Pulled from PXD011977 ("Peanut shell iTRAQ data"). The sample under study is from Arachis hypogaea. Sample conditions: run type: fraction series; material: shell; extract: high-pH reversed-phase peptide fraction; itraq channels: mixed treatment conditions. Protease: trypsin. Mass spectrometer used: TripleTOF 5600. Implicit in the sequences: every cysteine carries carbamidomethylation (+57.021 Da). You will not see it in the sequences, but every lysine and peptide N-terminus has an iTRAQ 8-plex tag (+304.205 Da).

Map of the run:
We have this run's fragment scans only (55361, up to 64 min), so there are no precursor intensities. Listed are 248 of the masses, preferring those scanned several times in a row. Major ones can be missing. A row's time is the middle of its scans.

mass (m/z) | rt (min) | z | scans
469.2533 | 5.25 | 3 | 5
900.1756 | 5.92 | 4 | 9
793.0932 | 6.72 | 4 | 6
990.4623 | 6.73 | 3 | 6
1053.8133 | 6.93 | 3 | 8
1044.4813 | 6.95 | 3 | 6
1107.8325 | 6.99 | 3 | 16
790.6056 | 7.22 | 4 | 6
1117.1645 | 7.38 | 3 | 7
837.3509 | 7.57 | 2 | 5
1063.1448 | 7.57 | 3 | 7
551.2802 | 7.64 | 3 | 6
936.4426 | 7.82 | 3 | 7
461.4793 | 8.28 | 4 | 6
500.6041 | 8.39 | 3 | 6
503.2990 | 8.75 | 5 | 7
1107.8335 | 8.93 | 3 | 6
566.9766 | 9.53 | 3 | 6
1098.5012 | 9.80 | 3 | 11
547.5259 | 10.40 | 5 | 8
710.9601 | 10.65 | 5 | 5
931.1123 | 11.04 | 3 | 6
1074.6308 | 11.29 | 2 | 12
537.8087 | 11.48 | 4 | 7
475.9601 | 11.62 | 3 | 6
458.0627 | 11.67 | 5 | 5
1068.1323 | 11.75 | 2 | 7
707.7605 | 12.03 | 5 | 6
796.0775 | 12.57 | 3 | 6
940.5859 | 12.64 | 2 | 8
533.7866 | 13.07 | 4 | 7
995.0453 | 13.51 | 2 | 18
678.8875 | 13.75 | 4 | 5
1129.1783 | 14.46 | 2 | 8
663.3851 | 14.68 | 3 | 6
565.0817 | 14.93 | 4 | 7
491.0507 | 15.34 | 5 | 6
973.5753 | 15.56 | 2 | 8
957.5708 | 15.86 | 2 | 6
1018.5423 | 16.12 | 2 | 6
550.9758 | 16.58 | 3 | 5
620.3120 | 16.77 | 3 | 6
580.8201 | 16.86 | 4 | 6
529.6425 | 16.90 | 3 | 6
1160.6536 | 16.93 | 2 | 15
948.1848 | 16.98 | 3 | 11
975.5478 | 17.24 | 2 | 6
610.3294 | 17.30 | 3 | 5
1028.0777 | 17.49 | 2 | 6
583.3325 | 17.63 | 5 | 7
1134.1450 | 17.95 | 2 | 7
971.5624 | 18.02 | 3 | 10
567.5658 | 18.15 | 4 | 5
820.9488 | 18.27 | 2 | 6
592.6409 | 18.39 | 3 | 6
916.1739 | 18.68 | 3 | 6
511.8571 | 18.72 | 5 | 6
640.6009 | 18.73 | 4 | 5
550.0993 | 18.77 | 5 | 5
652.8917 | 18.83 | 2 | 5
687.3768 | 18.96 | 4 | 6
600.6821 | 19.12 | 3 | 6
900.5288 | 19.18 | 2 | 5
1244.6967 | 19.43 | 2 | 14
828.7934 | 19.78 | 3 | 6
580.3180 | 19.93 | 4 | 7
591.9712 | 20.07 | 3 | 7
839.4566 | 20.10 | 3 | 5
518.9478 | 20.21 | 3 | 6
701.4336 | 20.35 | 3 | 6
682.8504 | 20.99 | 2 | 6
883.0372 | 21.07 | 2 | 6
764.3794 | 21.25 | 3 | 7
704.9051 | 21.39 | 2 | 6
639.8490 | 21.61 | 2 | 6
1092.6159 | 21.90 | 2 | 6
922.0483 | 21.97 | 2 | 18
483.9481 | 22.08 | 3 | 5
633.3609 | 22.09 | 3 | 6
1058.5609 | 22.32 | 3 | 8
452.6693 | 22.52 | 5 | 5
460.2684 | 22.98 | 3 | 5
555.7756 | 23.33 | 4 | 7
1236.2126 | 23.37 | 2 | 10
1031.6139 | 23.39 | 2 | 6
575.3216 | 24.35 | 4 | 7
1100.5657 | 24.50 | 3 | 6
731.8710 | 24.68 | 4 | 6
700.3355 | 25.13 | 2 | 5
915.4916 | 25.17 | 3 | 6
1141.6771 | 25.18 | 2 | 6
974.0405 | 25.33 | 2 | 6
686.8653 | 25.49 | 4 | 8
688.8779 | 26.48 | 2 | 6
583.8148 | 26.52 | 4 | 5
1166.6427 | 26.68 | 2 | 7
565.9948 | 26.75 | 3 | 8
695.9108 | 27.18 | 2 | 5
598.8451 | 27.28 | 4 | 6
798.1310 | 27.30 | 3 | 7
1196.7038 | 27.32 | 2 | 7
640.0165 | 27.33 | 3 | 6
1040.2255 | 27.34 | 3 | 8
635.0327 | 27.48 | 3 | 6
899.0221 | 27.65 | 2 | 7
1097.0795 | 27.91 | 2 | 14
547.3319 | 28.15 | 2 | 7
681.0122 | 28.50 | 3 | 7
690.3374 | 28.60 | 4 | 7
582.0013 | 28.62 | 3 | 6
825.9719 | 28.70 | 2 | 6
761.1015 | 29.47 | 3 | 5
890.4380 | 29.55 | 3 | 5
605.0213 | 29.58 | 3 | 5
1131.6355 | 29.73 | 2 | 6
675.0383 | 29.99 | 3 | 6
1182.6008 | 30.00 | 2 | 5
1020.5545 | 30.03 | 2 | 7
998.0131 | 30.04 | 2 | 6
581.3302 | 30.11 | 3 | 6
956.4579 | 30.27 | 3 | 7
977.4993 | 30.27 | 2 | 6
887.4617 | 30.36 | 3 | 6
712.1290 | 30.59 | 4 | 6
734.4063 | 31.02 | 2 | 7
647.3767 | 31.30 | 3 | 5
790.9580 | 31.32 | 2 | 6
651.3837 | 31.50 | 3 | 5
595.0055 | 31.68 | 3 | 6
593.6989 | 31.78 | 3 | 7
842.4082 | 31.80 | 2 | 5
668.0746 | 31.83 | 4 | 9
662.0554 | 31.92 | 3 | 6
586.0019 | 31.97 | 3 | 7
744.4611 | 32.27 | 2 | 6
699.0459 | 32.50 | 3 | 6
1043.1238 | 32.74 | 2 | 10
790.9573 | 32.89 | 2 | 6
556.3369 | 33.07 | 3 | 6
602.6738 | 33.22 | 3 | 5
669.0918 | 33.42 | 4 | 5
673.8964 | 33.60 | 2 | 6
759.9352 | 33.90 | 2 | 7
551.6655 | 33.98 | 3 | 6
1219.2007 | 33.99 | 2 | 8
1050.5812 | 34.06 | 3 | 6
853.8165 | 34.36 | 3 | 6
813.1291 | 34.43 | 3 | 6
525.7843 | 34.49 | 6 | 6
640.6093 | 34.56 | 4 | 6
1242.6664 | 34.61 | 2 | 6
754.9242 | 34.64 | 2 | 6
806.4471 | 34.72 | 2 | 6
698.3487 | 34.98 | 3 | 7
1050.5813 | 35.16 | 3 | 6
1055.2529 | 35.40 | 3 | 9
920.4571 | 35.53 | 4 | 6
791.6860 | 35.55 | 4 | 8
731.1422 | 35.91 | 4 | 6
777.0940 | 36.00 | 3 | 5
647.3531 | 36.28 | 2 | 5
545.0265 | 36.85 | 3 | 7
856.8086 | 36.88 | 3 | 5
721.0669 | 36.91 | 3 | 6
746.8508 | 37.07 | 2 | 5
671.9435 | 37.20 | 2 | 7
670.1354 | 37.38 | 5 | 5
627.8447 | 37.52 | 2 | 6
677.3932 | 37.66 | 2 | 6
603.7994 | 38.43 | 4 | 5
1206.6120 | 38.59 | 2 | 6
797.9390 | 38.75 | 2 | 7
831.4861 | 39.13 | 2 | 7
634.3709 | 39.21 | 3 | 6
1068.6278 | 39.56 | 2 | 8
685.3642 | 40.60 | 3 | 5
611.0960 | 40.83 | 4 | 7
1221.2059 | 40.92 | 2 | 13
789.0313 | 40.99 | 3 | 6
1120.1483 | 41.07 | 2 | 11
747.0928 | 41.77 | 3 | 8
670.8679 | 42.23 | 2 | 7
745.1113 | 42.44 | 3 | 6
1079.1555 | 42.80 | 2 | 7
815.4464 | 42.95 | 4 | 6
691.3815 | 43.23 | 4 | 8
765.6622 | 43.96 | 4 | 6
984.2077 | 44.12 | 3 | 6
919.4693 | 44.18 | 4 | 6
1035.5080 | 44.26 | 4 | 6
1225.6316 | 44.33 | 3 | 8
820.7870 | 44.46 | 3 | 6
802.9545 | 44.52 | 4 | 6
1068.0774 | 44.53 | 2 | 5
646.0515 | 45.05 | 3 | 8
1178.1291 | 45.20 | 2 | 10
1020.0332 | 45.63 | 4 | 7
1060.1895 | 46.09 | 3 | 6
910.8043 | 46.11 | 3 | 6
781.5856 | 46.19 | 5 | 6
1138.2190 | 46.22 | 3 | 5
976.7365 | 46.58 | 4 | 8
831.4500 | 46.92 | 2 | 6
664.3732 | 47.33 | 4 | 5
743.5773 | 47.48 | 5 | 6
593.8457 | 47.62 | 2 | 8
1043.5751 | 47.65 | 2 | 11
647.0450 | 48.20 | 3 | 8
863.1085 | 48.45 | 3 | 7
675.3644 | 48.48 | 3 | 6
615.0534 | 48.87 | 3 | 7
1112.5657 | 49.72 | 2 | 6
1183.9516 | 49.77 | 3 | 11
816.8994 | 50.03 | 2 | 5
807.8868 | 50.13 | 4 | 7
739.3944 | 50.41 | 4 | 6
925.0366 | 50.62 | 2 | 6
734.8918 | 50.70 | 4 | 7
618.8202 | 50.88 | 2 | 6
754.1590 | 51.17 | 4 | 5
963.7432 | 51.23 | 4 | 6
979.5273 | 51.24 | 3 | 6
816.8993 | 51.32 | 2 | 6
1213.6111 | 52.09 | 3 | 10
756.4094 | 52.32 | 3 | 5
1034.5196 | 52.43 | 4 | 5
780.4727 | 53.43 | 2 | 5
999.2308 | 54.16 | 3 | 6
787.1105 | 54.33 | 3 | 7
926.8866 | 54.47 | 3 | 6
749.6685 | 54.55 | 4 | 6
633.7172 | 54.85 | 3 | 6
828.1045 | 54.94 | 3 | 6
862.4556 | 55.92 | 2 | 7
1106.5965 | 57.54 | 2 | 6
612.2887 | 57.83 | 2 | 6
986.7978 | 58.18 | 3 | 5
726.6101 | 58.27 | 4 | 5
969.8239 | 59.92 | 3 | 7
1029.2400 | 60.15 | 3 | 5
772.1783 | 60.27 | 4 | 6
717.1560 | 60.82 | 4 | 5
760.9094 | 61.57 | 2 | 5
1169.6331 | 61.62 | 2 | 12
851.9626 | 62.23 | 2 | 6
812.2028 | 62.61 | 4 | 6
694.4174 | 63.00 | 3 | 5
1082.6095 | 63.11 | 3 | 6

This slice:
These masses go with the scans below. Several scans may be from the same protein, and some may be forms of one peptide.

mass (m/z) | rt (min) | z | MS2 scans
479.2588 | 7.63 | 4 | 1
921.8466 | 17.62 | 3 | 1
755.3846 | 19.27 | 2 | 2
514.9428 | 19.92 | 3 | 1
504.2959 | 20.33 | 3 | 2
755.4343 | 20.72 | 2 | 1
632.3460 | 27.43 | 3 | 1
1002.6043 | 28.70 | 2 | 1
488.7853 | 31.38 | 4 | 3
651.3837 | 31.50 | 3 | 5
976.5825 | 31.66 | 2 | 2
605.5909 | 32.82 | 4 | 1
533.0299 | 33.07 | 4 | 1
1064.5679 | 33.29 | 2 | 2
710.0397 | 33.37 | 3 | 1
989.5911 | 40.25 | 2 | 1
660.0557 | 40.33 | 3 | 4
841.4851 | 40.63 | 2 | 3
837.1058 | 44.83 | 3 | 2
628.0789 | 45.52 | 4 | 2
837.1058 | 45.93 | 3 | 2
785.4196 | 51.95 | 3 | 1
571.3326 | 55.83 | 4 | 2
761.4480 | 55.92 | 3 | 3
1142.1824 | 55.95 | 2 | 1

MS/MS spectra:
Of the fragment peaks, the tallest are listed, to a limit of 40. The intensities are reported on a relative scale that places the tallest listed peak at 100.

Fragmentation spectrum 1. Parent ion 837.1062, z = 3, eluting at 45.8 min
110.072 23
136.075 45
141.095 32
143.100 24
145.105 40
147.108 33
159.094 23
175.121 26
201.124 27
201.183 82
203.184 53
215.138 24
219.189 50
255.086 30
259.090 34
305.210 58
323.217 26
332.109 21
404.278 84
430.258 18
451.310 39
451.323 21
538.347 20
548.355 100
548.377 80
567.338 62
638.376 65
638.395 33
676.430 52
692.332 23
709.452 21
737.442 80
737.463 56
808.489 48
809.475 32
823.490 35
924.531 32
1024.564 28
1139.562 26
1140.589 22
Fragment matches:
y1	451.323
y2	548.377
y4	676.430
y5	823.490
y6	924.531
b1	404.278
b2	567.338
b3	638.376
b4	737.442
b5	808.489
b7	1024.564
b8	1139.562
a4	709.452
internal SED	332.109
imm(Y)	136.075
whole tag	305.210
Putative IDs:
1) VYAVASEDMDSLTFGAPK (prob. 0.99)

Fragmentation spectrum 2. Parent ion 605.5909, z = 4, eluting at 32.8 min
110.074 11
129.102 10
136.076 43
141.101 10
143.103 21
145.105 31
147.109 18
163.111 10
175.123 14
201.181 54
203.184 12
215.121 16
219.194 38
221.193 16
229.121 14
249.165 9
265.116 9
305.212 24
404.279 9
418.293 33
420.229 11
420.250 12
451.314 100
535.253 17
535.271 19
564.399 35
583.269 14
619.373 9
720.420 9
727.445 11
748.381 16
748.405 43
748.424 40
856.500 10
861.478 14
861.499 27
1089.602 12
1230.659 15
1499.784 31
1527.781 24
Fragment matches: none made
Putative IDs: no peptide assigned

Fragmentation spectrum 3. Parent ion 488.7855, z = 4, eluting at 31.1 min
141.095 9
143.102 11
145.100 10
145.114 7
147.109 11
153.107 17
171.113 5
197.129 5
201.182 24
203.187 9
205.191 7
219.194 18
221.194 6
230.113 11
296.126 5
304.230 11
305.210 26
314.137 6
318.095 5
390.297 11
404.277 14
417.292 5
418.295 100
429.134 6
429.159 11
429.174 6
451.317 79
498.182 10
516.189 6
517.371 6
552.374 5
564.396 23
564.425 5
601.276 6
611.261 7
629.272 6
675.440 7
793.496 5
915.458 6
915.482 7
Fragment matches:
y1	451.317
y2	564.396
y4	793.496
b1	418.295
y3-17	675.440
b6-18	915.482
a1	390.297
internal TQ	230.113
internal PTD-18	296.126
internal PTD	314.137
internal DDS	318.095
internal PTDD	429.159
whole tag	305.210
Putative IDs:
1) LPTDDSLLTQIK (prob. 0.90)

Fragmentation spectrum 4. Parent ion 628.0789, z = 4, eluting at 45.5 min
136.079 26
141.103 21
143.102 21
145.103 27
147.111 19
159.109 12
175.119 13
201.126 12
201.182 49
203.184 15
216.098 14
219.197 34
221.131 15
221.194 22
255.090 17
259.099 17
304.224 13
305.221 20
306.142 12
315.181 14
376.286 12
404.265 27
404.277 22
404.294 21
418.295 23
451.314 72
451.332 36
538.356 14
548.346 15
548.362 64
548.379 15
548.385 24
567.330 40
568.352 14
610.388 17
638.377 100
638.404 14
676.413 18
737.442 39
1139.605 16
The same neutral mass as scan 1, in a different charge state and at about the same time. Recurring here: that scan's b1, b3, b4 and y1.
Fragment matches:
y1	451.314
y2	548.362
b1	404.277
b3	638.377
b4	737.442
a1	376.286
a3	610.388
internal TFG	306.142
Putative IDs:
1) VYAVASEDMDSLTFGAPK (prob. 0.90)

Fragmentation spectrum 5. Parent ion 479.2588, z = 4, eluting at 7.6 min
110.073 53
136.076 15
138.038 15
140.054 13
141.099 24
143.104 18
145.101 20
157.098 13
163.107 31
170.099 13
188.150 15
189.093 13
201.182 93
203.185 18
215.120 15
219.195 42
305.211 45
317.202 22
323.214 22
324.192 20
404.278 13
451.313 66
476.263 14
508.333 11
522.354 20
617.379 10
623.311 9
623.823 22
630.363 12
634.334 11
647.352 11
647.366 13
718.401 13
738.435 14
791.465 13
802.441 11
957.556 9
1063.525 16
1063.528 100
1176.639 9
Fragment matches:
y1	451.313
y2	522.354
y4	738.435
y9^2+	634.334
b3	647.366
b3^2+	324.192
b4	718.401
b7	1063.528
b8	1176.639
y3-18^2+	317.202
b3-17	630.363
b5-17	802.441
b9-18^2+	623.311
b9-17^2+	623.823
whole tag	305.211
Putative IDs:
1) RADATEDLSEAK (prob. 0.99)

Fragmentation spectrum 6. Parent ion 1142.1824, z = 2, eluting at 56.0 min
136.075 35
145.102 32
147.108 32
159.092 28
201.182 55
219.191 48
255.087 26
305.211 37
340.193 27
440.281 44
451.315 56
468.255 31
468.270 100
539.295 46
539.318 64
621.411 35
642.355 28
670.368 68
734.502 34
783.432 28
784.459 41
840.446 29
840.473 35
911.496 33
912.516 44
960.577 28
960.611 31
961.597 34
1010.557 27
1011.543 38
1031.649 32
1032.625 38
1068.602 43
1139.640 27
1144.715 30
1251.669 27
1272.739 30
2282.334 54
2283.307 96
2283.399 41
Fragment matches:
y1	451.315
y3	621.411
y4	734.502
y6	960.611
y7	1031.649
y8	1144.715
b1	468.270
b2	539.318
b4	783.432
b5	840.446
b6	911.496
b7	1010.557
a1	440.281
a3	642.355
p	2282.334
imm(Y)	136.075
whole tag	305.211
Putative IDs:
1) YAMLGAVGAIAPEILGK as its M+1 isotope (prob. 0.99)

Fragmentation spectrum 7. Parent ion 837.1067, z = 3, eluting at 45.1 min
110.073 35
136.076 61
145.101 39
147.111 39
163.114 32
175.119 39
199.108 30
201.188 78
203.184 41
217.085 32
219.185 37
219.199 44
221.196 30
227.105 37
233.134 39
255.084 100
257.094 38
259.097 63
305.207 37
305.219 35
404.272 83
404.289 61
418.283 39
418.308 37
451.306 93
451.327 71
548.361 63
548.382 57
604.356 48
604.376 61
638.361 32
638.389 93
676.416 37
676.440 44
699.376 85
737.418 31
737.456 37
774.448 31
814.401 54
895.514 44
The same precursor as scan 1. Recurring here: that scan's b1, b3, b4, y1 and y4.
Fragment matches:
y1	451.327
y2	548.361
y4	676.440
b1	404.289
b3	638.389
b4	737.456
b6	895.514
imm(Y)	136.076
Putative IDs:
1) VYAVASEDMDSLTFGAPK (prob. 0.90)

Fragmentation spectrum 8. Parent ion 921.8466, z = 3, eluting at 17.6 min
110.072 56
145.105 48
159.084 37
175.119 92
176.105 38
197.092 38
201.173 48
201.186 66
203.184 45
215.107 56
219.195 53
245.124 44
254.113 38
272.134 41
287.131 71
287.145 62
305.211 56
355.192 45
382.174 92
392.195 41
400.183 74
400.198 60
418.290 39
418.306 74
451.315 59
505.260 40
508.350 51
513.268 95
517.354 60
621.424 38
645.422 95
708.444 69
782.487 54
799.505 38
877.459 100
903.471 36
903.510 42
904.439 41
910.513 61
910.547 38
Fragment matches:
y1	451.315
y2	508.350
y3	621.424
y4	708.444
b1	418.290
b3	645.422
b4	782.487
b5	910.547
imm(H)	110.072
whole tag	305.211
Putative IDs:
1) LVQHQPTQYPTSEELSIGK (prob. 0.90)

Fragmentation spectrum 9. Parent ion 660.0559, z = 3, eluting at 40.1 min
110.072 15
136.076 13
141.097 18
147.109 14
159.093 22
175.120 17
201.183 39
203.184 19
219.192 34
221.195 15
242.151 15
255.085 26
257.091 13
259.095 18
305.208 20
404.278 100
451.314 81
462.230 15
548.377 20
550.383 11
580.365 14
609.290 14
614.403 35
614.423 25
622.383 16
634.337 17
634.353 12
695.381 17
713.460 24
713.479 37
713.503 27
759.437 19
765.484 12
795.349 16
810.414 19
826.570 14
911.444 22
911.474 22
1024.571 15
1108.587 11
Fragment matches:
y1	451.314
y2	580.365
y3	695.381
y4	810.414
y5	911.474
b1	404.278
b3	614.423
b4	713.479
b5	826.570
Putative IDs:
1) VPLVIQLTDDEK (prob. 0.99)

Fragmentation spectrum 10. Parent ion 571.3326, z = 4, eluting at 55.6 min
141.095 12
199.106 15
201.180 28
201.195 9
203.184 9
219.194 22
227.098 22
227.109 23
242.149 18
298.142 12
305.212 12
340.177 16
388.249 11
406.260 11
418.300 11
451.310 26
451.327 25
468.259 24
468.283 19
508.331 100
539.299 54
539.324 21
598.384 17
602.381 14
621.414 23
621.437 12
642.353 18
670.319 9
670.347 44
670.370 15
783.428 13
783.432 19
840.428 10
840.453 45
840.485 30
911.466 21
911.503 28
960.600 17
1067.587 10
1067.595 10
Fragment matches:
y1	451.327
y2	508.331
y3	621.414
y6	960.600
b1	468.283
b2	539.324
b3	670.347
b4	783.432
b5	840.453
b6	911.503
b8	1067.587
a3	642.353
internal LGA	242.149
internal APE	298.142
whole tag	305.212
Putative IDs:
1) YAMLGAVGAIAPEILGK (prob. 0.99)

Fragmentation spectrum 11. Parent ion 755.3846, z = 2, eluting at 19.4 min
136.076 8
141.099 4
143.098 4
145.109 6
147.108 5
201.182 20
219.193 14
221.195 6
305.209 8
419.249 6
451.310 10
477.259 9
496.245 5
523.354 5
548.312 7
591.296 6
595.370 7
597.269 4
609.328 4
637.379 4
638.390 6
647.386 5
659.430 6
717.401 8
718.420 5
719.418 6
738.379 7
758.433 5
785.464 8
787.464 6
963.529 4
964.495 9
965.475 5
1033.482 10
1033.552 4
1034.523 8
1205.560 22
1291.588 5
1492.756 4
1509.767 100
Fragment matches:
y4	496.245
y5	609.328
b2	477.259
b3	591.296
imm(Y)	136.076
whole tag	305.209
Putative IDs:
1) GDNFYLYTGR (prob. 0.90)

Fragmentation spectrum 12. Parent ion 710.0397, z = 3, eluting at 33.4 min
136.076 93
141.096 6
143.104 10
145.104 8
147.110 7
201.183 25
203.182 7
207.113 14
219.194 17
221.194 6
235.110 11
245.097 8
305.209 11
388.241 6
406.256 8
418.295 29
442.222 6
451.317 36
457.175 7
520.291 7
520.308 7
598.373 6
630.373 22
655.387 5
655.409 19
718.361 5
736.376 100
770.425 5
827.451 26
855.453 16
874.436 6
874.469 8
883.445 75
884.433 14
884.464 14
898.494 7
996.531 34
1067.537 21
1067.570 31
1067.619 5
Fragment matches:
y1	451.317
y3	655.409
y4	770.425
y5	827.451
y6	898.494
b1	406.256
b2	520.308
b4	736.376
b5	883.445
b6	996.531
b7	1067.570
b4-18	718.361
a5	855.453
imm(Y)	136.076
Putative IDs:
1) TNTDFLAYAGDGFK (prob. 0.99)

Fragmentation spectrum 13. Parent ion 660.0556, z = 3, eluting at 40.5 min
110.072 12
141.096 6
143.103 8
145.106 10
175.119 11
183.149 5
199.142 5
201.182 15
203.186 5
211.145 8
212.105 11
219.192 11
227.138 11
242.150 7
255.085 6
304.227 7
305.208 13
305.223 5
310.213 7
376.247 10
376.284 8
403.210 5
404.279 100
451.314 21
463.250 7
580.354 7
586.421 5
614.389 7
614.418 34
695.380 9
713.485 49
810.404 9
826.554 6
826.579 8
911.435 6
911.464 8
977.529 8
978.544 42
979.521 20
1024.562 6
The same precursor as scan 9 and at about the same time. The peaks in common include that scan's b3, b4, b5, y1, y2, y3, y4 and y5.
Fragment matches:
y1	451.314
y2	580.354
y3	695.380
y4	810.404
y5	911.464
y6	1024.562
b1	404.279
b3	614.418
b4	713.485
b5	826.579
a1	376.284
a3	586.421
internal PL-28	183.149
internal PL	211.145
internal IQ	242.150
internal PLV	310.213
Putative IDs:
1) VPLVIQLTDDEK (prob. 0.99)

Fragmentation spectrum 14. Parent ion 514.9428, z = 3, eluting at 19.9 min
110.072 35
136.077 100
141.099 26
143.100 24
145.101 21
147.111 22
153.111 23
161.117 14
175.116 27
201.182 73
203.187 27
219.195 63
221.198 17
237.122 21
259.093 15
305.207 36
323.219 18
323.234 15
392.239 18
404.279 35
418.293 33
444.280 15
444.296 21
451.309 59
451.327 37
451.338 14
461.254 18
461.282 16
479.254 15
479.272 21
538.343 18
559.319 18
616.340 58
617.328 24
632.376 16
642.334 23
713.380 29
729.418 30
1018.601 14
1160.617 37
Fragment matches:
y1	175.116
y4	444.296
y5	559.319
y6	616.340
y7	729.418
b1	392.239
b2	479.272
b3	642.334
b4	713.380
b2-18	461.254
imm(Y)	136.077
Putative IDs:
1) SSYATLGDVGLR (prob. 0.99)

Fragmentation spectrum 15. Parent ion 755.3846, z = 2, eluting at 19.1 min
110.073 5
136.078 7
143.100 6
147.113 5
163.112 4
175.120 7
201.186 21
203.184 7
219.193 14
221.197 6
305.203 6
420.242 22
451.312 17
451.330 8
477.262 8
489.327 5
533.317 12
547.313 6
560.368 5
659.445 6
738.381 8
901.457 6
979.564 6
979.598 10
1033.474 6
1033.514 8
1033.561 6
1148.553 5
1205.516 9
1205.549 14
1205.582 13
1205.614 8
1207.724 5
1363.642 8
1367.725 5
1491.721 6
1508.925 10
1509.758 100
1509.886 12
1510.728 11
Fragment matches:
y1	175.120
y8	1033.514
y9	1148.553
b2	477.262
b4	738.381
y7-18	901.457
imm(Y)	136.078
Putative IDs:
1) GDNFYLYTGR (prob. 0.90)

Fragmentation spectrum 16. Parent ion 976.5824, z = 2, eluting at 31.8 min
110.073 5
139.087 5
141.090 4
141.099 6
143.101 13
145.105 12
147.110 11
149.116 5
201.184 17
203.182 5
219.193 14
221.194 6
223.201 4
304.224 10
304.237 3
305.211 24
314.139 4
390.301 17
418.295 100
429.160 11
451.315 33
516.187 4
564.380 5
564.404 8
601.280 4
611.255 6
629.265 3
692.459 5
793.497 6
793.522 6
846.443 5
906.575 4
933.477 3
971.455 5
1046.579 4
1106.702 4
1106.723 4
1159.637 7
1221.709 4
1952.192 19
Same neutral mass as scan 3, at another charge. Recurring here: scan 3's b1, y1, y2 and y4.
Fragment matches:
y1	451.315
y2	564.404
y3	692.459
y4	793.497
y5	906.575
y7	1106.702
y8	1221.709
b1	418.295
b5	846.443
b6	933.477
b7	1046.579
b8	1159.637
a1	390.301
internal PTDD	429.160
internal PTDDS	516.187
whole tag	305.211
Putative IDs:
1) LPTDDSLLTQIK (prob. 0.99)

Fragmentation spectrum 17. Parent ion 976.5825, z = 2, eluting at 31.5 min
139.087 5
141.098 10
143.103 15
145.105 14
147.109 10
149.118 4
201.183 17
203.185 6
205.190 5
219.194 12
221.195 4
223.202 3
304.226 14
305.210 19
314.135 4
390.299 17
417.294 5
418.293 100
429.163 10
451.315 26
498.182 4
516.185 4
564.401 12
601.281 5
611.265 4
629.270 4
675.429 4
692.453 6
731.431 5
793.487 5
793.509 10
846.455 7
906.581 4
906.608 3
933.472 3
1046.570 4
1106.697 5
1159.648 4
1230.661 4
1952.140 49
The same precursor as scan 16 and at about the same time. Shared peaks include scan 16's b7, b8, y1, y2, y3, y4, y5 and y7.
Fragment matches:
y1	451.315
y2	564.401
y3	692.453
y4	793.509
y5	906.581
y7	1106.697
b1	418.293
b4	731.431
b5	846.455
b6	933.472
b7	1046.570
b8	1159.648
y3-17	675.429
a1	390.299
p	1952.140
internal PTD	314.135
internal PTDDSL	629.270
whole tag	305.210
Putative IDs:
1) LPTDDSLLTQIK (prob. 0.99)

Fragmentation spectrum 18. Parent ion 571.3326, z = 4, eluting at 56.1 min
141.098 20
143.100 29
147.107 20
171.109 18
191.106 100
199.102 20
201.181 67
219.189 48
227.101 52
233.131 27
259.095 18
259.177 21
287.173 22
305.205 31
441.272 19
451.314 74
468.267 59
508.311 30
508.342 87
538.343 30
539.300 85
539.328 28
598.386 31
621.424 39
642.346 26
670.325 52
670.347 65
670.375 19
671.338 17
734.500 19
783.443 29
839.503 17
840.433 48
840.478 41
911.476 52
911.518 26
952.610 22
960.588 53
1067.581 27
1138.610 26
The same precursor as scan 10. The peaks in common include that scan's b3, b4, b8, y2, y3 and y6.
Fragment matches:
y1	451.314
y2	508.342
y3	621.424
y4	734.500
y6	960.588
b1	468.267
b2	539.300
b3	670.347
b4	783.443
b6	911.476
b8	1067.581
b9	1138.610
a3	642.346
Putative IDs:
1) YAMLGAVGAIAPEILGK (prob. 0.99)

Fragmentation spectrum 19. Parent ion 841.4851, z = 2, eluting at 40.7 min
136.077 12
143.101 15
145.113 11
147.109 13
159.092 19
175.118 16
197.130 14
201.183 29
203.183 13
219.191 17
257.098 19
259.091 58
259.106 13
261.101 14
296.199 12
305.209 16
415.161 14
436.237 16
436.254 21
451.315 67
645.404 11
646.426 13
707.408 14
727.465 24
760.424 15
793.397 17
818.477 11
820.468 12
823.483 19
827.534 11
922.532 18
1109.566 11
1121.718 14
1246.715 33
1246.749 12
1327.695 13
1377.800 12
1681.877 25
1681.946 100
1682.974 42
Fragment matches:
y1	451.315
y3	823.483
y4	922.532
y7	1246.715
b1	436.254
b4	760.424
imm(W)	159.092
whole tag	305.209
Putative IDs:
1) MPNIVWWK (prob. 0.95)

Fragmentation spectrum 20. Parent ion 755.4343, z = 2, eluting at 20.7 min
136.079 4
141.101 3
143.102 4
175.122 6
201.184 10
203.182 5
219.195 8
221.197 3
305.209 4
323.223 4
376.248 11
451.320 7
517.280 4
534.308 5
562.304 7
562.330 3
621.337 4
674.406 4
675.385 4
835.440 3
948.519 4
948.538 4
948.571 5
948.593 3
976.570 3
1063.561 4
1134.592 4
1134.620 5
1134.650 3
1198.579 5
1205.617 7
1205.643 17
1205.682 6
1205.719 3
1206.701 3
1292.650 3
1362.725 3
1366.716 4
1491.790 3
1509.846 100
Fragment matches:
y1	175.122
y4	534.308
y5	621.337
y8	948.538
y9	1063.561
y10	1134.620
b1	376.248
b3	562.304
b4	675.385
b7	976.570
y4-17	517.280
a7	948.571
p	1509.846
Putative IDs:
1) AADLTISPVYR (prob. 0.99)

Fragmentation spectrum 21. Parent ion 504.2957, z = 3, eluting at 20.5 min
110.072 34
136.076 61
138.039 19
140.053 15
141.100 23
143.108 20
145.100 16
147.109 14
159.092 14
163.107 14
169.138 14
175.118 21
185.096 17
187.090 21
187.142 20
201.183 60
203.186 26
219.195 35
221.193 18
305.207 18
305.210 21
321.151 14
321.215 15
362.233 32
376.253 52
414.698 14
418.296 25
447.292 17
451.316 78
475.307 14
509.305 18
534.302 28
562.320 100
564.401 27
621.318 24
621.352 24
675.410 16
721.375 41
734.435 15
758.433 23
Fragment matches:
y1	175.118
y4	534.302
y5	621.352
y6	734.435
b1	376.253
b2	447.292
b3	562.320
b4	675.410
y2-17	321.151
b5-18	758.433
imm(Y)	136.076
Putative IDs:
1) AADLTISPVYR as its M+1 isotope (prob. 0.99)

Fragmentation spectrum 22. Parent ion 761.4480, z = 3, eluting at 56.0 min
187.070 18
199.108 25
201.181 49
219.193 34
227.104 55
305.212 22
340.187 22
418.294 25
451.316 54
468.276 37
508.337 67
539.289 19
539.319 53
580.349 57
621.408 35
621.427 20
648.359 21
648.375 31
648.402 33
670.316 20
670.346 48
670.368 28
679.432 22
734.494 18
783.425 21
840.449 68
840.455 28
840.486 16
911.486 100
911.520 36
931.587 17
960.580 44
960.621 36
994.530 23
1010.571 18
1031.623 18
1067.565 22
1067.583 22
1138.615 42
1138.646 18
The same neutral mass as scan 10, in a different charge state and at about the same time. Recurring here: scan 10's b4, b5, b6, b8, y1, y2, y3 and y6.
Fragment matches:
y1	451.316
y2	508.337
y3	621.427
y4	734.494
y6	960.621
y7	1031.623
b1	468.276
b2	539.319
b3	670.346
b4	783.425
b5	840.455
b6	911.486
b7	1010.571
b8	1067.583
b9	1138.615
internal PE-28	199.108
internal PE	227.104
internal PEI	340.187
whole tag	305.212
Putative IDs:
1) YAMLGAVGAIAPEILGK (prob. 0.99)

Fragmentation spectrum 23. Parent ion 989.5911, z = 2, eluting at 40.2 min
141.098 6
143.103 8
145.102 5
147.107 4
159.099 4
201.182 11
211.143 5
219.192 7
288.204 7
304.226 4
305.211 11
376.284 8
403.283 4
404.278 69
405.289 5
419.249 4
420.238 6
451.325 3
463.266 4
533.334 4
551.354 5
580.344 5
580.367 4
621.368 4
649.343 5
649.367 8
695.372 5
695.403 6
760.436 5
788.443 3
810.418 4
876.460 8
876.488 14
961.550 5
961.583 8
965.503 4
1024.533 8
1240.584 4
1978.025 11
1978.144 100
Same neutral mass as scan 9, in a different charge state and at about the same time. The peaks in common include that scan's b1, y1, y2 and y4.
Fragment matches:
y1	451.325
y2	580.367
y4	810.418
y6	1024.533
b1	404.278
a1	376.284
internal PLVIQ	551.354
Putative IDs:
1) VPLVIQLTDDEK (prob. 0.90)

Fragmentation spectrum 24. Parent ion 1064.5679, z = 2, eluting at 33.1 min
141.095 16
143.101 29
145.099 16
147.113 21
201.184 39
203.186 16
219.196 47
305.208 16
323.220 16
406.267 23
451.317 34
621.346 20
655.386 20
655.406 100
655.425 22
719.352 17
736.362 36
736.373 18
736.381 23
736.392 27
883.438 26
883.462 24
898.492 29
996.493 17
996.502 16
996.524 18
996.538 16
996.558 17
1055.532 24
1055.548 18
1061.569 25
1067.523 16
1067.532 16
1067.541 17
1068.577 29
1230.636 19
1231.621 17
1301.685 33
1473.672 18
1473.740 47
The same neutral mass as scan 12, in a different charge state and at about the same time. The peaks in common include scan 12's b4, b5, b6, y1, y3 and y6.
Fragment matches:
y1	451.317
y3	655.406
y6	898.492
y7	1061.569
b1	406.267
b3	621.346
b4	736.381
b5	883.438
b6	996.524
b8	1230.636
b9	1301.685
b11	1473.740
b4-17	719.352
p-18^2+	1055.548
Putative IDs:
1) TNTDFLAYAGDGFK (prob. 0.99)

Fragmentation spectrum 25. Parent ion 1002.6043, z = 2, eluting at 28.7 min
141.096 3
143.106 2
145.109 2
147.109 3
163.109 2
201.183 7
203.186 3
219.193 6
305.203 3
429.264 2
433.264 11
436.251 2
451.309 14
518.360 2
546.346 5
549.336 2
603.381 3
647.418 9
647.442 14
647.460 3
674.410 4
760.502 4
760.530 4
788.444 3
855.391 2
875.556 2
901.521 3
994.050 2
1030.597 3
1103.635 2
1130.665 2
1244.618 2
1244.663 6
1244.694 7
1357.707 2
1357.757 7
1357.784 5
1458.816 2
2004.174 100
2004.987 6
Fragment matches:
y3	647.442
y4	760.530
y5	875.556
b1	433.264
b2	546.346
b3	603.381
b4	674.410
b5	788.444
b7	1030.597
b9	1244.694
b10	1357.757
a2	518.360
Putative IDs:
1) QLGANLEVDIPVK (prob. 0.99)

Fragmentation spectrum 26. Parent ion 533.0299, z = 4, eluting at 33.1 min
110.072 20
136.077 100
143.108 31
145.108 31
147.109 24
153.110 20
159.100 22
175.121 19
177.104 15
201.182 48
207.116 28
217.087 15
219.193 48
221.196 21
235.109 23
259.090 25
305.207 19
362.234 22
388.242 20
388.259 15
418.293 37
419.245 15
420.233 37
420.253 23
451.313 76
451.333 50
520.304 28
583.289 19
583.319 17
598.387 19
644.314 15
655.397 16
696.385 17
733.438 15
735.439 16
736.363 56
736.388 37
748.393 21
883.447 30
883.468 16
Fragment matches:
y1	451.313
y2	598.387
y3	655.397
b2	520.304
b4	736.388
b5	883.447
imm(Y)	136.077
Putative IDs:
1) TNTDFLAYAGDGFK as its M+1 isotope (prob. 0.85)
2) anything else (prob. 0.15)

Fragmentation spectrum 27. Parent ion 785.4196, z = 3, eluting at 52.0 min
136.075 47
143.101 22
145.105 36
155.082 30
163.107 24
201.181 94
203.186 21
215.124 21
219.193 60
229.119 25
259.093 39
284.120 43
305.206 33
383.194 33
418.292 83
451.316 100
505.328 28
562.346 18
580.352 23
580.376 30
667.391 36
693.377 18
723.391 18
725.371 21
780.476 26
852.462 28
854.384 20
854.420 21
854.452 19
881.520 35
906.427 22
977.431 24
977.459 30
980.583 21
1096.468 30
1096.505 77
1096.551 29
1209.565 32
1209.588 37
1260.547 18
Fragment matches:
y1	451.316
b6	906.427
b7	977.459
Putative IDs:
1) NDGGEEAVAAIIDSLGSK (prob. 0.60)
2) GYEARMPTTIHRWYIR (prob. 0.15)
3) anything else (prob. 0.25)

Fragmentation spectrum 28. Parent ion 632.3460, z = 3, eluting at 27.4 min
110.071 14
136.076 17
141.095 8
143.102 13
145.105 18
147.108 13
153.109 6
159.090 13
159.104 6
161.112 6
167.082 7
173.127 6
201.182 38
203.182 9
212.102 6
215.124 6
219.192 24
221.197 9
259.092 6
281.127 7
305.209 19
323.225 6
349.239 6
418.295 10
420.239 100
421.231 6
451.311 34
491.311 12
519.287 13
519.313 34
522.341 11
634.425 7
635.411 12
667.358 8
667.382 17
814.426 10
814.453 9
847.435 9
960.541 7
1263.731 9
Fragment matches:
y1	451.311
y5^2+	420.239
b3	667.382
b4	814.453
y3-18	635.411
Putative IDs:
1) TFNFLEEGTTK (prob. 0.90)

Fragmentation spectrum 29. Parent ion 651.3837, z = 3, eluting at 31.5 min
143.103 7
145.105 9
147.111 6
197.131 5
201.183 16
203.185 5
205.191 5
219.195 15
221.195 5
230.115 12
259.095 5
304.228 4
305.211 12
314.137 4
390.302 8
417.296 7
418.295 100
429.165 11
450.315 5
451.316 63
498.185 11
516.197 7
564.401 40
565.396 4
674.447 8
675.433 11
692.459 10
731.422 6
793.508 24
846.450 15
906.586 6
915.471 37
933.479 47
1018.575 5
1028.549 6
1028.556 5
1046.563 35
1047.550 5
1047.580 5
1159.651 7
The same neutral mass as scan 3, in a different charge state and at about the same time. Recurring here: that scan's b1, y1, y2 and y4.
Fragment matches:
y1	451.316
y2	564.401
y3	692.459
y4	793.508
y5	906.586
b1	418.295
b4	731.422
b5	846.450
b6	933.479
b7	1046.563
b8	1159.651
y3-18	674.447
y3-17	675.433
b6-18	915.471
b7-18	1028.556
a1	390.302
a7	1018.575
internal TQ	230.115
whole tag	305.211
Putative IDs:
1) LPTDDSLLTQIK (prob. 0.99)

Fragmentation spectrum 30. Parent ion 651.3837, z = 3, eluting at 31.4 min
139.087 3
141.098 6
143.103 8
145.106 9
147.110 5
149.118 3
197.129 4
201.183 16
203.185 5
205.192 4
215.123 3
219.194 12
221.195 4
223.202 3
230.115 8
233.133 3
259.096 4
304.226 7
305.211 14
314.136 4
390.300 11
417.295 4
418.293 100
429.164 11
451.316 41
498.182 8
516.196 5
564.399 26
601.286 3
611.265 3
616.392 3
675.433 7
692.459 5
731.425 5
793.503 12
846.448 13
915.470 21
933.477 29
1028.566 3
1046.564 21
The same precursor as scan 29 and at about the same time. The peaks in common include scan 29's b4, b5, b6, b7, y1, y2, y3 and y4.
Fragment matches:
y1	451.316
y2	564.399
y3	692.459
y4	793.503
b1	418.293
b3	616.392
b4	731.425
b5	846.448
b6	933.477
b7	1046.564
y3-17	675.433
b6-18	915.470
a1	390.300
whole tag	305.211
Putative IDs:
1) LPTDDSLLTQIK (prob. 0.99)

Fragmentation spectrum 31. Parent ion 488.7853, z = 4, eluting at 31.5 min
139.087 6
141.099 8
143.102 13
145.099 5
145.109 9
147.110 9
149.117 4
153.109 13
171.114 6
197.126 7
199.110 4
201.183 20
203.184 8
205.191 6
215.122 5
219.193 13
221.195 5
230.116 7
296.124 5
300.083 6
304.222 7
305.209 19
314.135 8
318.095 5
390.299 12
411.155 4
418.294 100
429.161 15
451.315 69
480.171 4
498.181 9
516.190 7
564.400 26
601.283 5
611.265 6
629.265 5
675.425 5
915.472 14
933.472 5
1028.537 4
The same precursor as scan 3 and at about the same time. The peaks in common include scan 3's b1, y1 and y2.
Fragment matches:
y1	451.315
y2	564.400
b1	418.294
b6	933.472
y3-17	675.425
b6-18	915.472
b7-18	1028.537
a1	390.299
internal PT-28	171.114
internal PT	199.110
internal PTD-18	296.124
internal DDS-18	300.083
internal PTD	314.135
internal DDS	318.095
internal PTDD	429.161
internal PTDDS	516.190
Putative IDs:
1) LPTDDSLLTQIK (prob. 0.90)

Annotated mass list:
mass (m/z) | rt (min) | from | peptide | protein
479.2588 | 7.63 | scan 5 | RADATEDLSEAK | Flap endonuclease 1 (A0A6B9VA63)
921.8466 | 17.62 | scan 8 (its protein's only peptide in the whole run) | LVQHQPTQYPTSEELSIGK | a variant or close relative of small monomeric GTPase (A0A444WPT5) (rests on one peptide)
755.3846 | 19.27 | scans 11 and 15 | GDNFYLYTGR | Tryptophan--tRNA ligase, cytoplasmic (A0A444XDK3)
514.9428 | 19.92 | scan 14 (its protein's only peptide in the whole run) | SSYATLGDVGLR | K Homology domain-containing protein (A0A444ZHP8) (rests on one peptide)
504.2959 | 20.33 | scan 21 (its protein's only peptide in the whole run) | AADLTISPVYR as its M+1 isotope | DNA ligase (A0A445E515) (rests on one peptide)
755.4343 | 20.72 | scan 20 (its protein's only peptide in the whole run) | AADLTISPVYR | DNA ligase (A0A445E515) (rests on one peptide)
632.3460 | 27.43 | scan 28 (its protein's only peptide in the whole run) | TFNFLEEGTTK | Uncharacterized protein (A0A445EJD7) (rests on one peptide)
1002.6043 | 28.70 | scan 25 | QLGANLEVDIPVK | Tryptophan--tRNA ligase, cytoplasmic (A0A444XDK3)
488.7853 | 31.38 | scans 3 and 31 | LPTDDSLLTQIK | IF5A
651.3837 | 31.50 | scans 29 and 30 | LPTDDSLLTQIK | IF5A
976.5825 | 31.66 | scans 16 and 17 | LPTDDSLLTQIK | IF5A
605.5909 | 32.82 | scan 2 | unlabelled | -
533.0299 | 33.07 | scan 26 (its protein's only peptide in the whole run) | TNTDFLAYAGDGFK as its M+1 isotope | 23 kDa subunit of oxygen evolving system of photosystem II (A0A445C3V2) (rests on one peptide)
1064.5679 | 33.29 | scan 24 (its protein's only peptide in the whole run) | TNTDFLAYAGDGFK | 23 kDa subunit of oxygen evolving system of photosystem II (A0A445C3V2) (rests on one peptide)
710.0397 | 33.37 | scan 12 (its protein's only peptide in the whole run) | TNTDFLAYAGDGFK | 23 kDa subunit of oxygen evolving system of photosystem II (A0A445C3V2) (rests on one peptide)
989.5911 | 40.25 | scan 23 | VPLVIQLTDDEK | Tryptophan--tRNA ligase, cytoplasmic (A0A444XDK3)
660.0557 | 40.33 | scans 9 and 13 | VPLVIQLTDDEK | Tryptophan--tRNA ligase, cytoplasmic (A0A444XDK3)
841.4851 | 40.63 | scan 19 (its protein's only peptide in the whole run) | MPNIVWWK | Haloacid dehalogenase-like hydrolase domain-containing protein 3 (A0A445DI91) (rests on one peptide)
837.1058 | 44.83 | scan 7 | VYAVASEDMDSLTFGAPK | Flap endonuclease 1 (A0A6B9VA63)
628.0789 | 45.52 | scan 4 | VYAVASEDMDSLTFGAPK | Flap endonuclease 1 (A0A6B9VA63)
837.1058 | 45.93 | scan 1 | VYAVASEDMDSLTFGAPK | Flap endonuclease 1 (A0A6B9VA63)
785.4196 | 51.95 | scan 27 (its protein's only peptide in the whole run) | NDGGEEAVAAIIDSLGSK (uncertain) | Deoxyhypusine hydroxylase (A0A444YCZ0), if the peptide is right (rests on one peptide)
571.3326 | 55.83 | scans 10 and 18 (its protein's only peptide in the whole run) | YAMLGAVGAIAPEILGK | Chlorophyll a-b binding protein, chloroplastic (A0A445C2K4) (rests on one peptide)
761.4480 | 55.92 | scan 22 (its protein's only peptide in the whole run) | YAMLGAVGAIAPEILGK | Chlorophyll a-b binding protein, chloroplastic (A0A445C2K4) (rests on one peptide)
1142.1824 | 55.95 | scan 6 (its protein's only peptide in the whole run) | YAMLGAVGAIAPEILGK as its M+1 isotope | Chlorophyll a-b binding protein, chloroplastic (A0A445C2K4) (rests on one peptide)

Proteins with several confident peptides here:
- Scans 1, 4, 5 and 7: 2 peptides of Flap endonuclease 1 (DS421_19g650120, A0A6B9VA63). These scans cover residues 105-116 and 173-190 of its 418 residues.
- Scans 9, 11, 13, 15, 23 and 25: 3 peptides of Tryptophan--tRNA ligase, cytoplasmic (Ahy_B09g095196, A0A444XDK3). These scans cover residues 96-105, 132-143 and 330-342 of its 432 residues.